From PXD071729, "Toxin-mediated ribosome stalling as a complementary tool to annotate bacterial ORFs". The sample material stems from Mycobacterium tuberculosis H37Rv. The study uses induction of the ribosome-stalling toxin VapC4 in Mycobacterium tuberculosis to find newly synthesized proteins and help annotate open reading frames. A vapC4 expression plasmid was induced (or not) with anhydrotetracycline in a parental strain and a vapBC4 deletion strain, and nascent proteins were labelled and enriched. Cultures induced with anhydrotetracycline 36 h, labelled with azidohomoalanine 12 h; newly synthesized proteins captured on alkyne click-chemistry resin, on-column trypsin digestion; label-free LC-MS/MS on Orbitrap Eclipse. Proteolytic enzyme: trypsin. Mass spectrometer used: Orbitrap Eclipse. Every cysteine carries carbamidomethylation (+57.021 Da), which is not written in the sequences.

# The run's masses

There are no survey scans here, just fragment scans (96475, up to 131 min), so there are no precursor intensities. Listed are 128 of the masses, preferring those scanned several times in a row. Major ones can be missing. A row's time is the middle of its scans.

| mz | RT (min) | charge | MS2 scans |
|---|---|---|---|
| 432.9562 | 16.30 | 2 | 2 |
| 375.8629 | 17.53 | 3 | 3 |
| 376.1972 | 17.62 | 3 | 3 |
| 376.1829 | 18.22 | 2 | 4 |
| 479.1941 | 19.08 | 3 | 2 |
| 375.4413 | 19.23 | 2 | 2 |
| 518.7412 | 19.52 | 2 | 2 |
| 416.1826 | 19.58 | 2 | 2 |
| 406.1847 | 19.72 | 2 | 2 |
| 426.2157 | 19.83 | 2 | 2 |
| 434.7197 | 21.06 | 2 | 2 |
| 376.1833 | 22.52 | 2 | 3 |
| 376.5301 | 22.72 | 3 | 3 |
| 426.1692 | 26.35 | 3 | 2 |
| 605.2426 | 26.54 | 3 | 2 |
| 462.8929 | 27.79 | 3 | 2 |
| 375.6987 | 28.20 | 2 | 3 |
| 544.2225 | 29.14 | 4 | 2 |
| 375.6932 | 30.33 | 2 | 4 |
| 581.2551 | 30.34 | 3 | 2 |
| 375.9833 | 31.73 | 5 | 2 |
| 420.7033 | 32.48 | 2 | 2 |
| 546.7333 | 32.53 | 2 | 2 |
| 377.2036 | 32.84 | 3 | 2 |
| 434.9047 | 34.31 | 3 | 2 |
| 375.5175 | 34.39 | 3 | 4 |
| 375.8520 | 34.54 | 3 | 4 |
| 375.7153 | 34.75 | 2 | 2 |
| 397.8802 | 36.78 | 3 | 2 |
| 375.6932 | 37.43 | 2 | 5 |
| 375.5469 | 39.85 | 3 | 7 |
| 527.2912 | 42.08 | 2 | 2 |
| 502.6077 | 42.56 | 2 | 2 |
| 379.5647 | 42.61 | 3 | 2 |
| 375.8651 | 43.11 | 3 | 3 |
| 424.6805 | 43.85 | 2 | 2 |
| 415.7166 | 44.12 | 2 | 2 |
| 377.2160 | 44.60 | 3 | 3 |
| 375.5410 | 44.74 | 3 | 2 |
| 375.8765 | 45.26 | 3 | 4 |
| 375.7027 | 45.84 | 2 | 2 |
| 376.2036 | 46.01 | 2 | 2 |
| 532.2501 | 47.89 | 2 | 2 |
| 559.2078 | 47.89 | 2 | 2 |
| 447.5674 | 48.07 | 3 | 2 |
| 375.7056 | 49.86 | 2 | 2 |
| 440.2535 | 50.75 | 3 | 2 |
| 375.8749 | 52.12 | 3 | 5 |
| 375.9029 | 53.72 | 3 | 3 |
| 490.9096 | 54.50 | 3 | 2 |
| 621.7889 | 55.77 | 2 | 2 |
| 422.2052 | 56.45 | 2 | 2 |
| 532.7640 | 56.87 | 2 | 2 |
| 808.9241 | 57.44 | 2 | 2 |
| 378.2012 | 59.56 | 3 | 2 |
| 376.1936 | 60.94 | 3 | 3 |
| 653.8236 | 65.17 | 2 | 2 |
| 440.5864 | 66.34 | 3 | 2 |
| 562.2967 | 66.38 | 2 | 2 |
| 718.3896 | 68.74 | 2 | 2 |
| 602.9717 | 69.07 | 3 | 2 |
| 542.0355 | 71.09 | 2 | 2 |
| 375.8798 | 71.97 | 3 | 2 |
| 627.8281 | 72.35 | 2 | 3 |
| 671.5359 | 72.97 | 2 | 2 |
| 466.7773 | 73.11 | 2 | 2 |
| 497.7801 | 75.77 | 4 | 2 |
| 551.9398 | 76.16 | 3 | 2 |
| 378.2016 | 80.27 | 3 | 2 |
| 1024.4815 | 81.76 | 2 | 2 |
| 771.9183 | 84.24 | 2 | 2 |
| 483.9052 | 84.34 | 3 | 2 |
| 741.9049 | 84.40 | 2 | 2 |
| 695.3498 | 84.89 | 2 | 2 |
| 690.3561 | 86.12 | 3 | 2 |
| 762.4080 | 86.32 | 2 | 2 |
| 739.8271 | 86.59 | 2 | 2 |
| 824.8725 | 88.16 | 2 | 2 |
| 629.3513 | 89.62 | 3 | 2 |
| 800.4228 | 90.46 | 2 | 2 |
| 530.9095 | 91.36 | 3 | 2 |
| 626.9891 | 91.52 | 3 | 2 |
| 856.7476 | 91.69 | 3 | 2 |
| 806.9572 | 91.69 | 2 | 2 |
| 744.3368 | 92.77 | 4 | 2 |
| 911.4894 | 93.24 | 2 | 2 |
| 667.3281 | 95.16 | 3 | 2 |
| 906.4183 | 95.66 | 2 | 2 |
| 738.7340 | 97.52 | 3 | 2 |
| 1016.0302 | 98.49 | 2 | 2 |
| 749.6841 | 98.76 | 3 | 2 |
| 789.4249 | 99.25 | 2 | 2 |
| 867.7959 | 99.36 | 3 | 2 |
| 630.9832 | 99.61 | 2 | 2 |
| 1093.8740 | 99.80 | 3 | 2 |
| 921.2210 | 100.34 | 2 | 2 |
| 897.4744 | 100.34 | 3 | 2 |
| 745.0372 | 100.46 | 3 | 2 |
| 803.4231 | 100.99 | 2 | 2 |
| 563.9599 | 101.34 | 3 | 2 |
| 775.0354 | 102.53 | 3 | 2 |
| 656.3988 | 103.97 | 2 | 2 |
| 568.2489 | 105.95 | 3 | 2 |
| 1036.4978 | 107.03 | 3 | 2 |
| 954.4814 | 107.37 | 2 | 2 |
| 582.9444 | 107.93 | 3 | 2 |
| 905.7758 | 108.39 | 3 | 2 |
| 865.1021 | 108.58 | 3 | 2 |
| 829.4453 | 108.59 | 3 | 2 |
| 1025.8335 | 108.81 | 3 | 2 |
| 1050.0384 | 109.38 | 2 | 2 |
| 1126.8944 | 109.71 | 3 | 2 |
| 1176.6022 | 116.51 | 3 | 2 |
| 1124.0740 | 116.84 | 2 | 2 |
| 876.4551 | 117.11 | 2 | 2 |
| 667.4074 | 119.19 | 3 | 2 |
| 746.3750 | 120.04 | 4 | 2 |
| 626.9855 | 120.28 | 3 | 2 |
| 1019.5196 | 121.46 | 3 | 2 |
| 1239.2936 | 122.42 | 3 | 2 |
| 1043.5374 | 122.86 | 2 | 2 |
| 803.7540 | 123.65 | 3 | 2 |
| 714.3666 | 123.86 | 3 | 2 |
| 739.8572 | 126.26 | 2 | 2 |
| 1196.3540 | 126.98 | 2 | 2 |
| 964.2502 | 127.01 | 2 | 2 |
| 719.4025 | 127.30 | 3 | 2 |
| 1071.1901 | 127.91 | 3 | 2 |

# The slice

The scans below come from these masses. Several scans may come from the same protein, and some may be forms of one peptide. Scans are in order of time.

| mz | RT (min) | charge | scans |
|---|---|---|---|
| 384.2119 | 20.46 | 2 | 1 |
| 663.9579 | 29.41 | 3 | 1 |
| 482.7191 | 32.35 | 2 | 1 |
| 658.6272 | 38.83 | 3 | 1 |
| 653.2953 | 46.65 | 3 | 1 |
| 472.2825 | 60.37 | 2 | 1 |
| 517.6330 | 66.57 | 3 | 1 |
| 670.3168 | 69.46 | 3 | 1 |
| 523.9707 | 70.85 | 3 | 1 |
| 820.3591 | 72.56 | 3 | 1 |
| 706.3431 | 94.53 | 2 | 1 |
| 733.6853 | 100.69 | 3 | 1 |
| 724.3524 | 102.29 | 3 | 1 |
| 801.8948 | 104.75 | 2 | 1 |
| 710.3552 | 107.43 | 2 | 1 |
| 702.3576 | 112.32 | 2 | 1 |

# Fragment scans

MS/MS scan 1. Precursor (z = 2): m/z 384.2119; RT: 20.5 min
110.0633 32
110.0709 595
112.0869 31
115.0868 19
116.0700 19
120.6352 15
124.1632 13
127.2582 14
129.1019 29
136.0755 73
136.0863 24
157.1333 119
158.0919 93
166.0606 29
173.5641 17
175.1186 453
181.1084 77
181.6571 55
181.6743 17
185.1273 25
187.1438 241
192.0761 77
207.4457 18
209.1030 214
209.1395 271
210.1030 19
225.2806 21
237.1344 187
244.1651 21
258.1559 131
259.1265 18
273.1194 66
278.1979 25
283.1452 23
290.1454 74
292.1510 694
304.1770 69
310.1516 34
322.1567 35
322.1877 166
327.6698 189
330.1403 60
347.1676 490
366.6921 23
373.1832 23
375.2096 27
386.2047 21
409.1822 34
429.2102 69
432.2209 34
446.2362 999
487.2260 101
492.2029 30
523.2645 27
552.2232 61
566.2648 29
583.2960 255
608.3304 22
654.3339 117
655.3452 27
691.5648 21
Matched peaks:
* 446.2362 = y(4)
* 292.1510 = y(5)^2
* 110.0709 = imm H
* 347.1676 = y(3)
* 175.1186 = y(1)
* 209.1395 = internal HV-28
* 583.2960 = y(5)
* 209.1030 = internal AH
* 327.6698 = y(6)^2
* 237.1344 = internal HV
* 322.1877 = b(3)
* 157.1333 = a(2)
* 654.3339 = y(6)
* 158.0919 = y(1)-17
* 181.1084 = internal AH-28
* 290.1454 = y(2)
* 429.2102 = y(4)-17
* 304.1770 = b(3)-18
* 273.1194 = y(2)-17
* 330.1403 = y(3)-17
* 409.1822 = internal HVGD
* 112.0869 = imm R-17
* 566.2648 = y(5)-17
* 375.2096 = p-18^2
* 185.1273 = b(2)
* 283.1452 = y(5)-18^2
Sequence: LAHVGDR
Conf.: high, 99%
Protein: Probable succinate dehydrogenase [iron-sulfur subunit] (Succinic dehydrogenase) (Rv0248c, O53670)

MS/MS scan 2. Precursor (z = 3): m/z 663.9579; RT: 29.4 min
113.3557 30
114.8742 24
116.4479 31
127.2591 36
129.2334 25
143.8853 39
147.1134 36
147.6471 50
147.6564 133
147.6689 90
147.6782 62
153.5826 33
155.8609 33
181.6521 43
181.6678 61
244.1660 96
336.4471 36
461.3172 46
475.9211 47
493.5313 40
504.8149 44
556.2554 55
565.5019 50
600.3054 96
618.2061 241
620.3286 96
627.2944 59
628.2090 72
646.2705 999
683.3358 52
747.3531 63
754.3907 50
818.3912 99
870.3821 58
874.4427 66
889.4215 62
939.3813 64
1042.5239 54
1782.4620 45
Matched peaks:
* 818.3912 = y(8)
* 244.1660 = y(2)
* 600.3054 = y(6)
* 747.3531 = y(7)
* 889.4215 = y(9)
* 627.2944 = b(6)
* 870.3821 = b(9)
* 556.2554 = b(5)
* 754.3907 = y(8)-64
* 147.1134 = y(1)
Sequence: AHTVM[Oxidation]AEGGCAAAM[Oxidation]GNANPK
Conf.: fairly high, 90%
Protein: Probable succinate dehydrogenase [iron-sulfur subunit] (Succinic dehydrogenase) (Rv0248c, O53670)

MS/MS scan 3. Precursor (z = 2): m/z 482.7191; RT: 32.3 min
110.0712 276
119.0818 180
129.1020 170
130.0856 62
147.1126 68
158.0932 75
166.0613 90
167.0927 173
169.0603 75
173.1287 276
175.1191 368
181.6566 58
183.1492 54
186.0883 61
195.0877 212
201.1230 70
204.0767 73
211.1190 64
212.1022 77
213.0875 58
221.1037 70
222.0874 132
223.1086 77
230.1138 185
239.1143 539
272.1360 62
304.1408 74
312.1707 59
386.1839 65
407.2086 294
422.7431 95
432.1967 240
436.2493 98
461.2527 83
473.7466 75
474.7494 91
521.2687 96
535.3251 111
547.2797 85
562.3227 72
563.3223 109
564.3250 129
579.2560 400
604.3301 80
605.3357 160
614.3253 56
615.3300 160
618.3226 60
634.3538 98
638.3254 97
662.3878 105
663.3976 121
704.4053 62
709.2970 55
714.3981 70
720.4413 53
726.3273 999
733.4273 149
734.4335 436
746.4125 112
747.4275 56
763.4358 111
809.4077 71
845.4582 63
Matched peaks:
* 726.3273 = y(6)
* 239.1143 = b(2)
* 579.2560 = y(5)
* 175.1191 = y(1)
* 407.2086 = y(3)
* 110.0712 = imm H
* 432.1967 = y(7)^2
* 158.0932 = y(1)-17
* 221.1037 = b(2)-18
* 386.1839 = b(3)
* 211.1190 = a(2)
* 709.2970 = y(6)-17
Sequence: THFGDTMR
Conf.: high, 99%
Protein: Probable succinate dehydrogenase [iron-sulfur subunit] (Succinic dehydrogenase) (Rv0248c, O53670)

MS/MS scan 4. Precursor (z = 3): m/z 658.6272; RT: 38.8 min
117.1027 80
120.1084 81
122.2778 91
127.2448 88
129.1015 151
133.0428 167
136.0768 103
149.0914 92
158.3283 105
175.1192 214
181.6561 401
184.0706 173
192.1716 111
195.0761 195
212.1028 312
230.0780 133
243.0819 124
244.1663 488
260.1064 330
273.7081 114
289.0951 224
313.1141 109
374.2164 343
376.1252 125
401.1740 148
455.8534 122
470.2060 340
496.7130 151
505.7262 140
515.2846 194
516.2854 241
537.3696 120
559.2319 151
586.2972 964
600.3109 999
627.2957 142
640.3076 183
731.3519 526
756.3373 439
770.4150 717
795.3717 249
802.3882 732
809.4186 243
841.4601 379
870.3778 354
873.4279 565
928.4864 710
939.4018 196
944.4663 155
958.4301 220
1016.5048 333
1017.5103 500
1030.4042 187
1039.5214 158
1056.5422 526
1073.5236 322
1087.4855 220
Relative to scan 2, the neutral mass is about 15.99 Da lighter. The peaks in common include that scan's b(6), b(9), y(2) and y(6). Shifted by that mass: scan 2's y(7) to 731.3519, y(8) to 802.3882, y(9) to 873.4279.
Matched peaks:
* 600.3109 = y(6)
* 802.3882 = y(8)
* 873.4279 = y(9)
* 731.3519 = y(7)
* 244.1663 = y(2)
* 756.3373 = b(7)
* 870.3778 = b(9)
* 260.1064 = internal AMG
* 289.0951 = internal GCA
* 1030.4042 = b(10)
* 133.0428 = imm C(cam)
* 944.4663 = y(10)
* 129.1015 = y(1)-18
* 627.2957 = b(6)
Sequence: AHTVM[Oxidation]AEGGCAAAMGNANPK
Conf.: fairly high, 90%
Protein: Probable succinate dehydrogenase [iron-sulfur subunit] (Succinic dehydrogenase) (Rv0248c, O53670)

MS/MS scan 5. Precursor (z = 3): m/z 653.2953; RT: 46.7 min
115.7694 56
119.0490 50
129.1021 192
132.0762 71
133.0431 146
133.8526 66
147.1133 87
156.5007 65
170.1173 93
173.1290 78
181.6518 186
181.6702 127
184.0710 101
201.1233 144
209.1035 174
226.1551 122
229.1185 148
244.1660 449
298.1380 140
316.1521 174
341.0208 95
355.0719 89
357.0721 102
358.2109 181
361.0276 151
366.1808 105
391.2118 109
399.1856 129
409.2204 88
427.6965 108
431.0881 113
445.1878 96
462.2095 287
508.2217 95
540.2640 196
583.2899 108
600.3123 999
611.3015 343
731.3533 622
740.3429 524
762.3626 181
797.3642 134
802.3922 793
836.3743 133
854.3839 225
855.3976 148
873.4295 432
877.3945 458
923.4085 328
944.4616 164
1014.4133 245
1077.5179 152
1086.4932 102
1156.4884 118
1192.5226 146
Against scan 4, the neutral mass is about 16.00 Da lighter. Shared peaks include scan 4's y(2), y(6), y(7), y(8), y(9) and y(10). Moved by the same mass: scan 4's b(6) to 611.3015, b(7) to 740.3429, b(9) to 854.3839, b(10) to 1014.4133.
Matched peaks:
* 600.3123 = y(6)
* 802.3922 = y(8)
* 731.3533 = y(7)
* 740.3429 = b(7)
* 244.1660 = y(2)
* 873.4295 = y(9)
* 611.3015 = b(6)
* 1014.4133 = b(10)
* 854.3839 = b(9)
* 540.2640 = b(5)
* 129.1021 = y(1)-18
* 358.2109 = y(3)
* 209.1035 = b(2)
* 944.4616 = y(10)
* 133.0431 = imm C(cam)
* 201.1233 = internal TV
* 797.3642 = b(8)
* 836.3743 = b(9)-18
* 399.1856 = b(8)^2
* 226.1551 = y(2)-18
* 1156.4884 = b(12)
* 391.2118 = b(4)-18
* 583.2899 = y(6)-17
* 427.6965 = b(9)^2
* 366.1808 = y(7)^2
* 409.2204 = b(4)
* 147.1133 = y(1)
* 173.1290 = internal TV-28
Sequence: AHTVMAEGGCAAAMGNANPK
Conf.: high, 99%
Protein: Probable succinate dehydrogenase [iron-sulfur subunit] (Succinic dehydrogenase) (Rv0248c, O53670)

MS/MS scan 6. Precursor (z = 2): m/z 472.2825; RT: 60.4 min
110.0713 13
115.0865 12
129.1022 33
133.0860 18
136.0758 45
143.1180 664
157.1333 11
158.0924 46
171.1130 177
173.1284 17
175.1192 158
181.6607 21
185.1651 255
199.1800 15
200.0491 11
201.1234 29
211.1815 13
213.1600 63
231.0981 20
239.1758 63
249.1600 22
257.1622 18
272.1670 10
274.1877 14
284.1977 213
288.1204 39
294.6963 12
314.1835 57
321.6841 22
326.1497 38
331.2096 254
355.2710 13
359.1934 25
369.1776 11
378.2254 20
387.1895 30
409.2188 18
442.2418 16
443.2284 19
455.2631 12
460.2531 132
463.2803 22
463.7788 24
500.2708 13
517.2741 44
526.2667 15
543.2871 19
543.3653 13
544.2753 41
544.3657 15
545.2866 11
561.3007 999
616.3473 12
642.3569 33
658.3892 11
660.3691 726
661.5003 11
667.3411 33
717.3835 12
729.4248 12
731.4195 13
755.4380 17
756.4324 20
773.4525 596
Matched peaks:
* 561.3007 = y(5)
* 660.3691 = y(6)
* 143.1180 = a(2)
* 773.4525 = y(7)
* 185.1651 = internal LV-28
* 331.2096 = y(3)
* 284.1977 = b(3)
* 171.1130 = b(2)
* 175.1192 = y(1)
* 460.2531 = y(4)
* 213.1600 = internal LV
* 314.1835 = y(3)-17
* 158.0924 = y(1)-17
* 544.2753 = y(5)-17
* 288.1204 = internal TEG
* 642.3569 = y(6)-18
* 387.1895 = internal VTEG
* 201.1234 = internal VT
* 463.7788 = p-18^2 13C
* 463.2803 = p-18^2
* 321.6841 = y(6)-18^2
* 756.4324 = y(7)-17
* 231.0981 = internal TE
* 378.2254 = y(7)-18^2
* 543.2871 = y(5)-18
* 443.2284 = y(4)-17
* 257.1622 = y(2)-17
* 755.4380 = y(7)-18
* 173.1284 = internal VT-28
* 442.2418 = y(4)-18
* 274.1877 = y(2)
Sequence: GILVTEGVR
Conf.: high, 99%
Protein: Probable succinate dehydrogenase [iron-sulfur subunit] (Succinic dehydrogenase) (Rv0248c, O53670)

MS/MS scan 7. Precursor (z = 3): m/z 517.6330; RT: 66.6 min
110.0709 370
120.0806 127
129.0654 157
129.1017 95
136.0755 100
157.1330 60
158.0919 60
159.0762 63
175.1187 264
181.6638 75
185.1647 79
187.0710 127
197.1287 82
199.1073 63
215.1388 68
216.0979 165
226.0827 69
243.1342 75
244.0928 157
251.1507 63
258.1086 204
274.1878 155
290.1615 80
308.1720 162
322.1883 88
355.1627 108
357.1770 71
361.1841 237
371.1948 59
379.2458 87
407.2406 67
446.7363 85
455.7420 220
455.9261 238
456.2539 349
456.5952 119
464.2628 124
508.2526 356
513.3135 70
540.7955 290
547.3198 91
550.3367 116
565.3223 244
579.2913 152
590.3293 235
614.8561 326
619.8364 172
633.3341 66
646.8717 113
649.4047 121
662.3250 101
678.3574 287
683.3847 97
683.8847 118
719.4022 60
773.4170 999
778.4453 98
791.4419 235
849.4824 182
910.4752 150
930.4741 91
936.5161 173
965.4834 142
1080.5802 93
Matched peaks:
* 110.0709 = imm H
* 614.8561 = y(11)^2
* 175.1187 = y(1)
* 565.3223 = y(10)^2
* 455.9261 = y(12)^3
* 683.8847 = y(12)^2 13C
* 683.3847 = y(12)^2
* 322.1883 = b(3)
* 158.0919 = y(1)-17
* 157.1330 = a(2)
Sequence: LAHVGDRTGLELIR with an M+1 precursor
Conf.: medium, 80%
Protein: Probable succinate dehydrogenase [iron-sulfur subunit] (Succinic dehydrogenase) (Rv0248c, O53670), if the peptide is right

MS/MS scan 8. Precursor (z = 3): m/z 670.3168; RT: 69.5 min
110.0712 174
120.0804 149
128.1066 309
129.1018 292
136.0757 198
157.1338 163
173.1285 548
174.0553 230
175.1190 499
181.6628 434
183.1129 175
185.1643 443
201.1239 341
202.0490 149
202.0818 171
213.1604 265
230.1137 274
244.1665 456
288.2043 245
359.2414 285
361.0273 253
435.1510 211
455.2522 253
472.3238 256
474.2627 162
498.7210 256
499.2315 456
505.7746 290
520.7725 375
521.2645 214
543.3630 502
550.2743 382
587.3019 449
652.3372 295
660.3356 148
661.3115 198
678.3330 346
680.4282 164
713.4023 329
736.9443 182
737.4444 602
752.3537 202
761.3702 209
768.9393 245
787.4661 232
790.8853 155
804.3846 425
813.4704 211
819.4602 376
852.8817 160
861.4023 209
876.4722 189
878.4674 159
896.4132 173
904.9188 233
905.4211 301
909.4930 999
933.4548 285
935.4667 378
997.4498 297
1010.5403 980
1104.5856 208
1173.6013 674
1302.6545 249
Matched peaks:
* 909.4930 = y(9)
* 1010.5403 = y(10)
* 1173.6013 = y(11)
* 737.4444 = y(7)
* 173.1285 = a(2)
* 543.3630 = y(5)
* 175.1190 = y(1)
* 587.3019 = y(11)^2
* 804.3846 = y(14)^2
* 201.1239 = b(2)
* 905.4211 = y(16)^2 13C
* 505.7746 = y(10)^2
* 359.2414 = y(3)
* 472.3238 = y(4)
* 455.2522 = y(9)^2
* 1302.6545 = y(12)
* 288.2043 = y(2)
* 904.9188 = y(16)^2
* 435.1510 = internal SW[Dioxidation]E
* 861.4023 = y(15)^2
* 752.3537 = y(13)-17^2
* 136.0757 = imm Y
* 183.1129 = b(2)-18
* 110.0712 = imm H
* 896.4132 = y(16)-17^2
* 202.0818 = internal SN
* 680.4282 = y(6)
* 852.8817 = y(15)-17^2
Sequence: VTSNSW[Dioxidation]EYTGDGHALALR
Conf.: fairly high, 85%
Protein: Probable succinate dehydrogenase [iron-sulfur subunit] (Succinic dehydrogenase) (Rv0248c, O53670)

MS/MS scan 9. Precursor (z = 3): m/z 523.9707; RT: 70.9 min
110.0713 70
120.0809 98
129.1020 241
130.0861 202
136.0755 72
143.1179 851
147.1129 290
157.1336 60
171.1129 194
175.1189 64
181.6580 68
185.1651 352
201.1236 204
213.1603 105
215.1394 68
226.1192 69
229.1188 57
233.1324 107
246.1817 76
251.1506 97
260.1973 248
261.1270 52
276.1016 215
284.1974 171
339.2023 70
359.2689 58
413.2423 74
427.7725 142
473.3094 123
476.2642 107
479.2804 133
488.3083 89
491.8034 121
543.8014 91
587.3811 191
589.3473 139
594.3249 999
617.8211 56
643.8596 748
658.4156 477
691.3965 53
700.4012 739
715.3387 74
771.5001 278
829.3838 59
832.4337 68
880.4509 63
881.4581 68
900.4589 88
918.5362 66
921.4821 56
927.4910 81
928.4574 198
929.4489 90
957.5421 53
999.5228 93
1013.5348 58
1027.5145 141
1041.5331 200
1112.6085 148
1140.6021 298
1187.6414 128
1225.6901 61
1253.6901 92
Against scan 6, this peptide measures about 626.34 Da heavier. Recurring here: scan 6's b(2) and b(3). Shifted by that mass: that scan's y(3) to 957.5421 (y(10) here), y(5) to 1187.6414 (y(12) here).
Matched peaks:
* 594.3249 = y(12)^2
* 143.1179 = a(2)
* 643.8596 = y(13)^2
* 700.4012 = y(14)^2
* 185.1651 = internal LV-28
* 147.1129 = y(1)
* 260.1973 = y(2)
* 129.1020 = y(1)-18
* 201.1236 = internal VT
* 130.0861 = y(1)-17
* 171.1129 = b(2)
* 284.1974 = b(3)
* 479.2804 = y(10)^2
* 1187.6414 = y(12)
* 473.3094 = y(5)
* 213.1603 = internal LV
* 543.8014 = y(11)^2
* 359.2689 = y(3)
* 691.3965 = y(14)-18^2
* 957.5421 = y(10)
Sequence: GILVTEGVRGDGGVLK
Conf.: high, 99%
Protein: Probable succinate dehydrogenase [iron-sulfur subunit] (Succinic dehydrogenase) (Rv0248c, O53670)
Probable second peptide in the scan: GAM[Oxidation]IAVELVK/2 at m/z 523.80, with y(2) 246.1817, b(3) 276.1016, y(4) 488.3083, y(5) 587.3811, y(6) 658.4156, y(7) 771.5001, y(8) 918.5362

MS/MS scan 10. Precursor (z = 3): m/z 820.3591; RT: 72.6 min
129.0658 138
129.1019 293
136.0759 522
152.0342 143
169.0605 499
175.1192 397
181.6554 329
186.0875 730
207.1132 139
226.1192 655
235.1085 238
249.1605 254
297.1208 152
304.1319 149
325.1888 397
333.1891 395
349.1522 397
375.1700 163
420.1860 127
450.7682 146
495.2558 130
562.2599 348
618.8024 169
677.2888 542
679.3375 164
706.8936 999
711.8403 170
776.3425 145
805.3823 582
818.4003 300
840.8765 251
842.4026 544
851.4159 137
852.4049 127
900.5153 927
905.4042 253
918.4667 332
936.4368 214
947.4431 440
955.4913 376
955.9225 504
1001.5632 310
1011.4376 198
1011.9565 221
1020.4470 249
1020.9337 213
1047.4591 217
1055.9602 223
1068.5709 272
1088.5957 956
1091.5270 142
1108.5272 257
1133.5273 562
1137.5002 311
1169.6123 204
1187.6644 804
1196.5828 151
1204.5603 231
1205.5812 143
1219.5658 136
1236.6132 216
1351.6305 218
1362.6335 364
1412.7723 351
Matched peaks:
* 186.0875 = b(2)
* 805.3823 = y(7)
* 677.2888 = y(6)
* 136.0759 = imm Y
* 955.9225 = y(16)^2
* 169.0605 = b(2)-17
* 175.1192 = y(1)
* 349.1522 = b(3)
* 333.1891 = y(3)
* 562.2599 = y(5)
* 918.4667 = y(8)
* 1137.5002 = y(19)^2
* 1108.5272 = y(9)
* 905.4042 = y(15)^2
* 840.8765 = y(14)^2
* 1020.4470 = y(17)^2
* 235.1085 = internal YA
* 1055.9602 = y(18)^2
* 1351.6305 = y(11)
* 1047.4591 = y(18)-17^2
* 1236.6132 = y(10)
* 1011.4376 = y(17)-18^2
* 711.8403 = y(12)^2
* 618.8024 = y(10)^2
* 1091.5270 = y(9)-17
* 207.1132 = internal YA-28
* 1219.5658 = y(10)-17
* 420.1860 = b(4)
Sequence: GQYAETEEEADQW[Trp->Kynurenin]LKDNDSAR
Conf.: fairly high, 90%
Protein: Probable succinate dehydrogenase [iron-sulfur subunit] (Succinic dehydrogenase) (Rv0248c, O53670)

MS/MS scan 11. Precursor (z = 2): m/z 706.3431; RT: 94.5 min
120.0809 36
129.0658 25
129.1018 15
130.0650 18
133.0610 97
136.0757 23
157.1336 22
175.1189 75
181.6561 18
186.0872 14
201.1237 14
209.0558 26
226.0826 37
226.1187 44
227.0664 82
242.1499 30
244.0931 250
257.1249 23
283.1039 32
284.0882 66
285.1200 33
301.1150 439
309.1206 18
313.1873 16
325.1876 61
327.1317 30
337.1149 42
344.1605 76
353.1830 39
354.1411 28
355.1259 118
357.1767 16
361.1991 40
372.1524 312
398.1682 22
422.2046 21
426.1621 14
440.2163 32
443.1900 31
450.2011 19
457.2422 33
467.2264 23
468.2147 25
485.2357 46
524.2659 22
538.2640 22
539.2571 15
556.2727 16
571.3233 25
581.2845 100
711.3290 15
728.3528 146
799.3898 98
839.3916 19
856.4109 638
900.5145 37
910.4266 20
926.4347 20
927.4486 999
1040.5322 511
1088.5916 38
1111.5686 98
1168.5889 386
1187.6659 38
Matched peaks:
* 927.4486 = y(8)
* 856.4109 = y(7)
* 1040.5322 = y(9)
* 301.1150 = b(3)
* 1168.5889 = y(11)
* 372.1524 = b(4)
* 244.0931 = b(2)
* 728.3528 = y(5)
* 355.1259 = b(4)-17
* 581.2845 = y(4)
* 1111.5686 = y(10)
* 799.3898 = y(6)
* 227.0664 = b(2)-17
* 175.1189 = y(1)
* 284.0882 = b(3)-17
* 485.2357 = b(5)
* 361.1991 = y(2)
* 226.0826 = b(2)-18
* 120.0809 = imm F
* 457.2422 = a(5)
* 283.1039 = b(3)-18
* 242.1499 = internal GAI
* 354.1411 = b(4)-18
* 468.2147 = b(5)-17
* 129.0658 = internal GA
* 136.0757 = imm Y
* 467.2264 = b(5)-18
* 257.1249 = internal QGA
* 524.2659 = y(3)
* 538.2640 = b(6)-18
* 910.4266 = y(8)-17
* 839.3916 = y(7)-17
* 556.2727 = b(6)
* 313.1873 = internal GAIA
* 711.3290 = y(5)-17
* 186.0872 = internal QG
Sequence: DQGAIAGAFGYWR
Conf.: high, 99%
Protein: Probable succinate dehydrogenase [iron-sulfur subunit] (Succinic dehydrogenase) (Rv0248c, O53670)

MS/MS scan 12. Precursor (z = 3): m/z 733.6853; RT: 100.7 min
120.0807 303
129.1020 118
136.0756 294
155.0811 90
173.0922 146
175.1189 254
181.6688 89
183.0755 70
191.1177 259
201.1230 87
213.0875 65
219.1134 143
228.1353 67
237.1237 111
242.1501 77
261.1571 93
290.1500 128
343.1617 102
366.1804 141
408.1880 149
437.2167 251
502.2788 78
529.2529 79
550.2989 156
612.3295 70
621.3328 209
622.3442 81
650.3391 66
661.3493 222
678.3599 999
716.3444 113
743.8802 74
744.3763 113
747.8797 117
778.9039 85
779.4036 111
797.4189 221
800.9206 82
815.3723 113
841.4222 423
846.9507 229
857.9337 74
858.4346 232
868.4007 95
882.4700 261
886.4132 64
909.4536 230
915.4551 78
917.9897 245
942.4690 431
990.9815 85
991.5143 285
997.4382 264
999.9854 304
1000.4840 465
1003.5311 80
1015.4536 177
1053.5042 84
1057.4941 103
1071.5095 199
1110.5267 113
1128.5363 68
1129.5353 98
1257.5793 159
Matched peaks:
* 678.3599 = y(6)
* 1000.4840 = y(16)^2 13C
* 942.4690 = y(8)
* 841.4222 = y(7)
* 999.9854 = y(16)^2
* 120.0807 = imm F
* 136.0756 = imm Y
* 997.4382 = b(8)-18
* 175.1189 = y(1)
* 437.2167 = y(3)
* 621.3328 = y(5)
* 1071.5095 = y(9)
* 1015.4536 = b(8)
* 1257.5793 = b(10)
* 550.2989 = y(4)
* 173.0922 = a(2)
* 219.1134 = y(3)^2
* 290.1500 = y(2)
* 1110.5267 = b(9)-18
* 815.3723 = internal PDRVW[Dioxidation]E
* 868.4007 = b(7)-18
* 990.9815 = y(16)-18^2
* 1053.5042 = y(9)-18
* 242.1501 = internal GAL
* 183.0755 = b(2)-18
* 1128.5363 = b(9)
* 213.0875 = internal PD
* 886.4132 = b(7)
Sequence: EAPDRVW[Dioxidation]ELETYGALFDR
Conf.: fairly high, 85%
Protein: Probable succinate dehydrogenase [iron-sulfur subunit] (Succinic dehydrogenase) (Rv0248c, O53670)

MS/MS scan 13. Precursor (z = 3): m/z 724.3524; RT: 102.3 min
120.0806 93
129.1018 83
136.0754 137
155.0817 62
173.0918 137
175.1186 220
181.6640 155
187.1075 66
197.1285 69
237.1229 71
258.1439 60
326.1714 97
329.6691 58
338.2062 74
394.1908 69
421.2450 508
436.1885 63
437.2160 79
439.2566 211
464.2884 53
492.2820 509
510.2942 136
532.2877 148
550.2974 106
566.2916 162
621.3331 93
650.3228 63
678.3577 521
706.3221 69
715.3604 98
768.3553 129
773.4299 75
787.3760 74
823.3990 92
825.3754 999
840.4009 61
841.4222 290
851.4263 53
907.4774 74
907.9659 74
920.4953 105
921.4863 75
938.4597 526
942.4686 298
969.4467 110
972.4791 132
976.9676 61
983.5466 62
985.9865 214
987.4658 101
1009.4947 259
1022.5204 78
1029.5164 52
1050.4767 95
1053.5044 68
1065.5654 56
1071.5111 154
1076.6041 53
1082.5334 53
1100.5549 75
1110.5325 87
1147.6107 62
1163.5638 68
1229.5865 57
Compared with scan 12, this peptide measures about 28.00 Da lighter. The peaks in common include that scan's y(1), y(3), y(4), y(5), y(6), y(7), y(8) and y(9). Shifted by that mass, divided by the ion's charge: that scan's b(8) to 987.4658, b(9) to 1100.5549, b(10) to 1229.5865, y(16)^2 to 985.9865.
Matched peaks:
* 678.3577 = y(6)
* 942.4686 = y(8)
* 841.4222 = y(7)
* 175.1186 = y(1)
* 985.9865 = y(16)^2
* 1071.5111 = y(9)
* 532.2877 = y(4)-18
* 136.0754 = imm Y
* 173.0918 = a(2)
* 969.4467 = b(8)-18
* 550.2974 = y(4)
* 987.4658 = b(8)
* 621.3331 = y(5)
* 120.0806 = imm F
* 823.3990 = y(7)-18
* 437.2160 = y(3)
* 1100.5549 = b(9)
* 787.3760 = internal PDRVW[Trp->Kynurenin]E
* 1053.5044 = y(9)-18
* 650.3228 = b(6)-18
* 976.9676 = y(16)-18^2
* 840.4009 = b(7)-18
* 1229.5865 = b(10)
* 1082.5334 = b(9)-18
Sequence: EAPDRVW[Trp->Kynurenin]ELETYGALFDR
Conf.: fairly high, 90%
Protein: Probable succinate dehydrogenase [iron-sulfur subunit] (Succinic dehydrogenase) (Rv0248c, O53670)

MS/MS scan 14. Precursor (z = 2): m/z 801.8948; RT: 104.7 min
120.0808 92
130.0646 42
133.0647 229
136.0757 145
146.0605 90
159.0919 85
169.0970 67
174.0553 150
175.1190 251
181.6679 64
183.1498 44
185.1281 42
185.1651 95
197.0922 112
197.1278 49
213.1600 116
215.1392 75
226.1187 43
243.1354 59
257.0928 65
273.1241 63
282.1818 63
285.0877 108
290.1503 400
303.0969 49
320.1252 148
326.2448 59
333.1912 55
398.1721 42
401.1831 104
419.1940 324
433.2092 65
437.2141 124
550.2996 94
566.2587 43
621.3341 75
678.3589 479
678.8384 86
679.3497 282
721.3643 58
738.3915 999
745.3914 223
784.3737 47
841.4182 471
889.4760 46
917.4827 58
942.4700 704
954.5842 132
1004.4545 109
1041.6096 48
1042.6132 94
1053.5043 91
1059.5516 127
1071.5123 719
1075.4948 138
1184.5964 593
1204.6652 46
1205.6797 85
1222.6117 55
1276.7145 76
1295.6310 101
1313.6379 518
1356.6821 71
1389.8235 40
Compared with scan 13, this peptide measures about 568.26 Da lighter. The peaks in common include that scan's y(1), y(3), y(4), y(5), y(6), y(7), y(8) and y(9).
Matched peaks:
* 1071.5123 = y(9)
* 942.4700 = y(8)
* 1184.5964 = y(10)
* 1313.6379 = b(11)
* 678.3589 = y(6)
* 841.4182 = y(7)
* 290.1503 = b(2)
* 419.1940 = b(3)
* 175.1190 = y(1)
* 320.1252 = internal W[Trp->Kynurenin]E
* 136.0757 = imm Y
* 437.2141 = y(3)
* 401.1831 = b(3)-18
* 1295.6310 = b(11)-18
* 550.2996 = y(4)
* 120.0808 = imm F
* 159.0919 = imm W
* 621.3341 = y(5)
* 215.1392 = internal EL-28
* 433.2092 = internal W[Trp->Kynurenin]EL
* 243.1354 = internal EL
* 185.1281 = internal AL
Sequence: VW[Trp->Kynurenin]ELETYGALFDR
Conf.: fairly high, 90%
Protein: Probable succinate dehydrogenase [iron-sulfur subunit] (Succinic dehydrogenase) (Rv0248c, O53670)

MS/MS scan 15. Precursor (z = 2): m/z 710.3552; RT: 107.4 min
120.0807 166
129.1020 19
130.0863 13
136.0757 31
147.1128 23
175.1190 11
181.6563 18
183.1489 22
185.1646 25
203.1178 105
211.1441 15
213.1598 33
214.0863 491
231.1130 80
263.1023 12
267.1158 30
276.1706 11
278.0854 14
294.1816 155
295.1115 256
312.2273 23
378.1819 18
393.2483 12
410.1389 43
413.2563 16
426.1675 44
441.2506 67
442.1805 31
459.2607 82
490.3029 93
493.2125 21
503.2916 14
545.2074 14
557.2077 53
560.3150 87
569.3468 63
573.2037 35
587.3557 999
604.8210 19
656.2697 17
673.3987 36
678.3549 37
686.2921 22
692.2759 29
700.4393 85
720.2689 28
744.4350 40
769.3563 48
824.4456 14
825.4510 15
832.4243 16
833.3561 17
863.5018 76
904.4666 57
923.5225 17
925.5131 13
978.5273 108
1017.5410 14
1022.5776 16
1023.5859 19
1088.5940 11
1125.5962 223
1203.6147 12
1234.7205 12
Matched peaks:
* 587.3557 = y(5)
* 295.1115 = b(2)
* 1125.5962 = y(9)
* 120.0807 = imm F
* 294.1816 = y(2)
* 978.5273 = y(8)
* 490.3029 = y(4)
* 700.4393 = y(6)
* 231.1130 = b(2)-64
* 863.5018 = y(7)
* 441.2506 = internal PPVF
* 557.2077 = b(4)
* 769.3563 = b(6)-64
* 426.1675 = internal FDY
* 410.1389 = internal M[Oxidation]FD
* 678.3549 = p-64^2
* 573.2037 = internal M[Oxidation]FDY
* 442.1805 = b(3)
* 136.0757 = imm Y
* 267.1158 = a(2)
* 692.2759 = a(5)
* 720.2689 = b(5)
* 147.1128 = y(1)
* 183.1489 = internal IP-28
* 129.1020 = y(1)-18
* 378.1819 = b(3)-64
* 833.3561 = b(6)
* 656.2697 = b(5)-64
* 211.1441 = internal IP
* 130.0863 = y(1)-17
* 393.2483 = y(3)
* 263.1023 = internal FD
* 276.1706 = y(2)-18
Sequence: FM[Oxidation]FDYIPPVFK
Conf.: high, 99%
Protein: Probable succinate dehydrogenase [iron-sulfur subunit] (Succinic dehydrogenase) (Rv0248c, O53670)
Probable second peptide in the scan: IVVLSGDQLDALCALGLQSR/3 at m/z 710.05, with y(1) 175.1190, b(2) 213.1598, b(3) 312.2273, y(4) 503.2916, y(5) 560.3150, y(6) 673.3987, y(7) 744.4350, y(8) 904.4666, y(10) 1088.5940, y(11) 1203.6147

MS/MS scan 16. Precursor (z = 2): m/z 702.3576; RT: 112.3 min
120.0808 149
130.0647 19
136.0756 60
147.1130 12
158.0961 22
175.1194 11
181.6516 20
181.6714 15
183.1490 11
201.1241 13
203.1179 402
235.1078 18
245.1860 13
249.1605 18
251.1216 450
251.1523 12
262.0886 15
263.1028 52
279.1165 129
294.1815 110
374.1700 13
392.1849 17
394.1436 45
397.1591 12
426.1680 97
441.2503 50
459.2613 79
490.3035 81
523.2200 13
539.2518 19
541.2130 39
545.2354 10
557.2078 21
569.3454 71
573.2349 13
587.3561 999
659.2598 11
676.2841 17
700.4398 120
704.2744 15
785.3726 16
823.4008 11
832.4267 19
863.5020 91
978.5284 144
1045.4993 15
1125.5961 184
Against scan 15, this peptide measures about 16.00 Da lighter. Shared peaks include that scan's y(1), y(2), y(4), y(5), y(6), y(7), y(8) and y(9). Moved by the same mass: that scan's b(2) to 279.1165, b(4) to 541.2130, b(5) to 704.2744.
Matched peaks:
* 587.3561 = y(5)
* 251.1216 = a(2)
* 1125.5961 = y(9)
* 120.0808 = imm F
* 978.5284 = y(8)
* 279.1165 = b(2)
* 700.4398 = y(6)
* 294.1815 = y(2)
* 426.1680 = internal FDY
* 863.5020 = y(7)
* 490.3035 = y(4)
* 136.0756 = imm Y
* 263.1028 = internal FD
* 441.2503 = internal PPVF
* 394.1436 = internal MFD
* 541.2130 = b(4)
* 557.2078 = internal MFDY
* 539.2518 = internal FDYI
* 235.1078 = internal FD-28
* 392.1849 = internal DYI
* 676.2841 = a(5)
* 704.2744 = b(5)
* 147.1130 = y(1)
Sequence: FMFDYIPPVFK
Conf.: high, 99%
Protein: Probable succinate dehydrogenase [iron-sulfur subunit] (Succinic dehydrogenase) (Rv0248c, O53670)

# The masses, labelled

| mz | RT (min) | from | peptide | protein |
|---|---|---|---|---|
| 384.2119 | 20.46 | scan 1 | LAHVGDR | Probable succinate dehydrogenase [iron-sulfur subunit] (Succinic dehydrogenase) (O53670) |
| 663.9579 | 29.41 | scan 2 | AHTVM[Oxidation]AEGGCAAAM[Oxidation]GNANPK | Probable succinate dehydrogenase [iron-sulfur subunit] (Succinic dehydrogenase) (O53670) |
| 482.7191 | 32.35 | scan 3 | THFGDTMR | Probable succinate dehydrogenase [iron-sulfur subunit] (Succinic dehydrogenase) (O53670) |
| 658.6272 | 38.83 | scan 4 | AHTVM[Oxidation]AEGGCAAAMGNANPK | Probable succinate dehydrogenase [iron-sulfur subunit] (Succinic dehydrogenase) (O53670) |
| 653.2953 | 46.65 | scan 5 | AHTVMAEGGCAAAMGNANPK | Probable succinate dehydrogenase [iron-sulfur subunit] (Succinic dehydrogenase) (O53670) |
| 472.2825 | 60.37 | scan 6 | GILVTEGVR | Probable succinate dehydrogenase [iron-sulfur subunit] (Succinic dehydrogenase) (O53670) |
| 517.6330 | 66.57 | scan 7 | LAHVGDRTGLELIR with an M+1 precursor (uncertain) | Probable succinate dehydrogenase [iron-sulfur subunit] (Succinic dehydrogenase) (O53670), if the peptide is right |
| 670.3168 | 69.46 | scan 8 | VTSNSW[Dioxidation]EYTGDGHALALR | Probable succinate dehydrogenase [iron-sulfur subunit] (Succinic dehydrogenase) (O53670) |
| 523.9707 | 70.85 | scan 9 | GILVTEGVRGDGGVLK | Probable succinate dehydrogenase [iron-sulfur subunit] (Succinic dehydrogenase) (O53670) |
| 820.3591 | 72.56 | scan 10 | GQYAETEEEADQW[Trp->Kynurenin]LKDNDSAR | Probable succinate dehydrogenase [iron-sulfur subunit] (Succinic dehydrogenase) (O53670) |
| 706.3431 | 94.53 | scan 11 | DQGAIAGAFGYWR | Probable succinate dehydrogenase [iron-sulfur subunit] (Succinic dehydrogenase) (O53670) |
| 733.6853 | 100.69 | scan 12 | EAPDRVW[Dioxidation]ELETYGALFDR | Probable succinate dehydrogenase [iron-sulfur subunit] (Succinic dehydrogenase) (O53670) |
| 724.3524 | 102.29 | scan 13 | EAPDRVW[Trp->Kynurenin]ELETYGALFDR | Probable succinate dehydrogenase [iron-sulfur subunit] (Succinic dehydrogenase) (O53670) |
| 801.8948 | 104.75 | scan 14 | VW[Trp->Kynurenin]ELETYGALFDR | Probable succinate dehydrogenase [iron-sulfur subunit] (Succinic dehydrogenase) (O53670) |
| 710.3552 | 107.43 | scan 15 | FM[Oxidation]FDYIPPVFK | Probable succinate dehydrogenase [iron-sulfur subunit] (Succinic dehydrogenase) (O53670) |
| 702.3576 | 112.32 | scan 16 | FMFDYIPPVFK | Probable succinate dehydrogenase [iron-sulfur subunit] (Succinic dehydrogenase) (O53670) |

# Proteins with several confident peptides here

- Scans 1, 2, 3, 4, 5, 6, 8, 9, 10, 11, 12, 13, 14, 15 and 16: 11 peptides of Probable succinate dehydrogenase [iron-sulfur subunit] (Succinic dehydrogenase) (Rv0248c, O53670). These scans cover residues 45-64, 69-76, 93-110, 129-135, 180-192, 218-235, 261-276 and 283-314 of its 646 residues. Scan 7 may belong here too.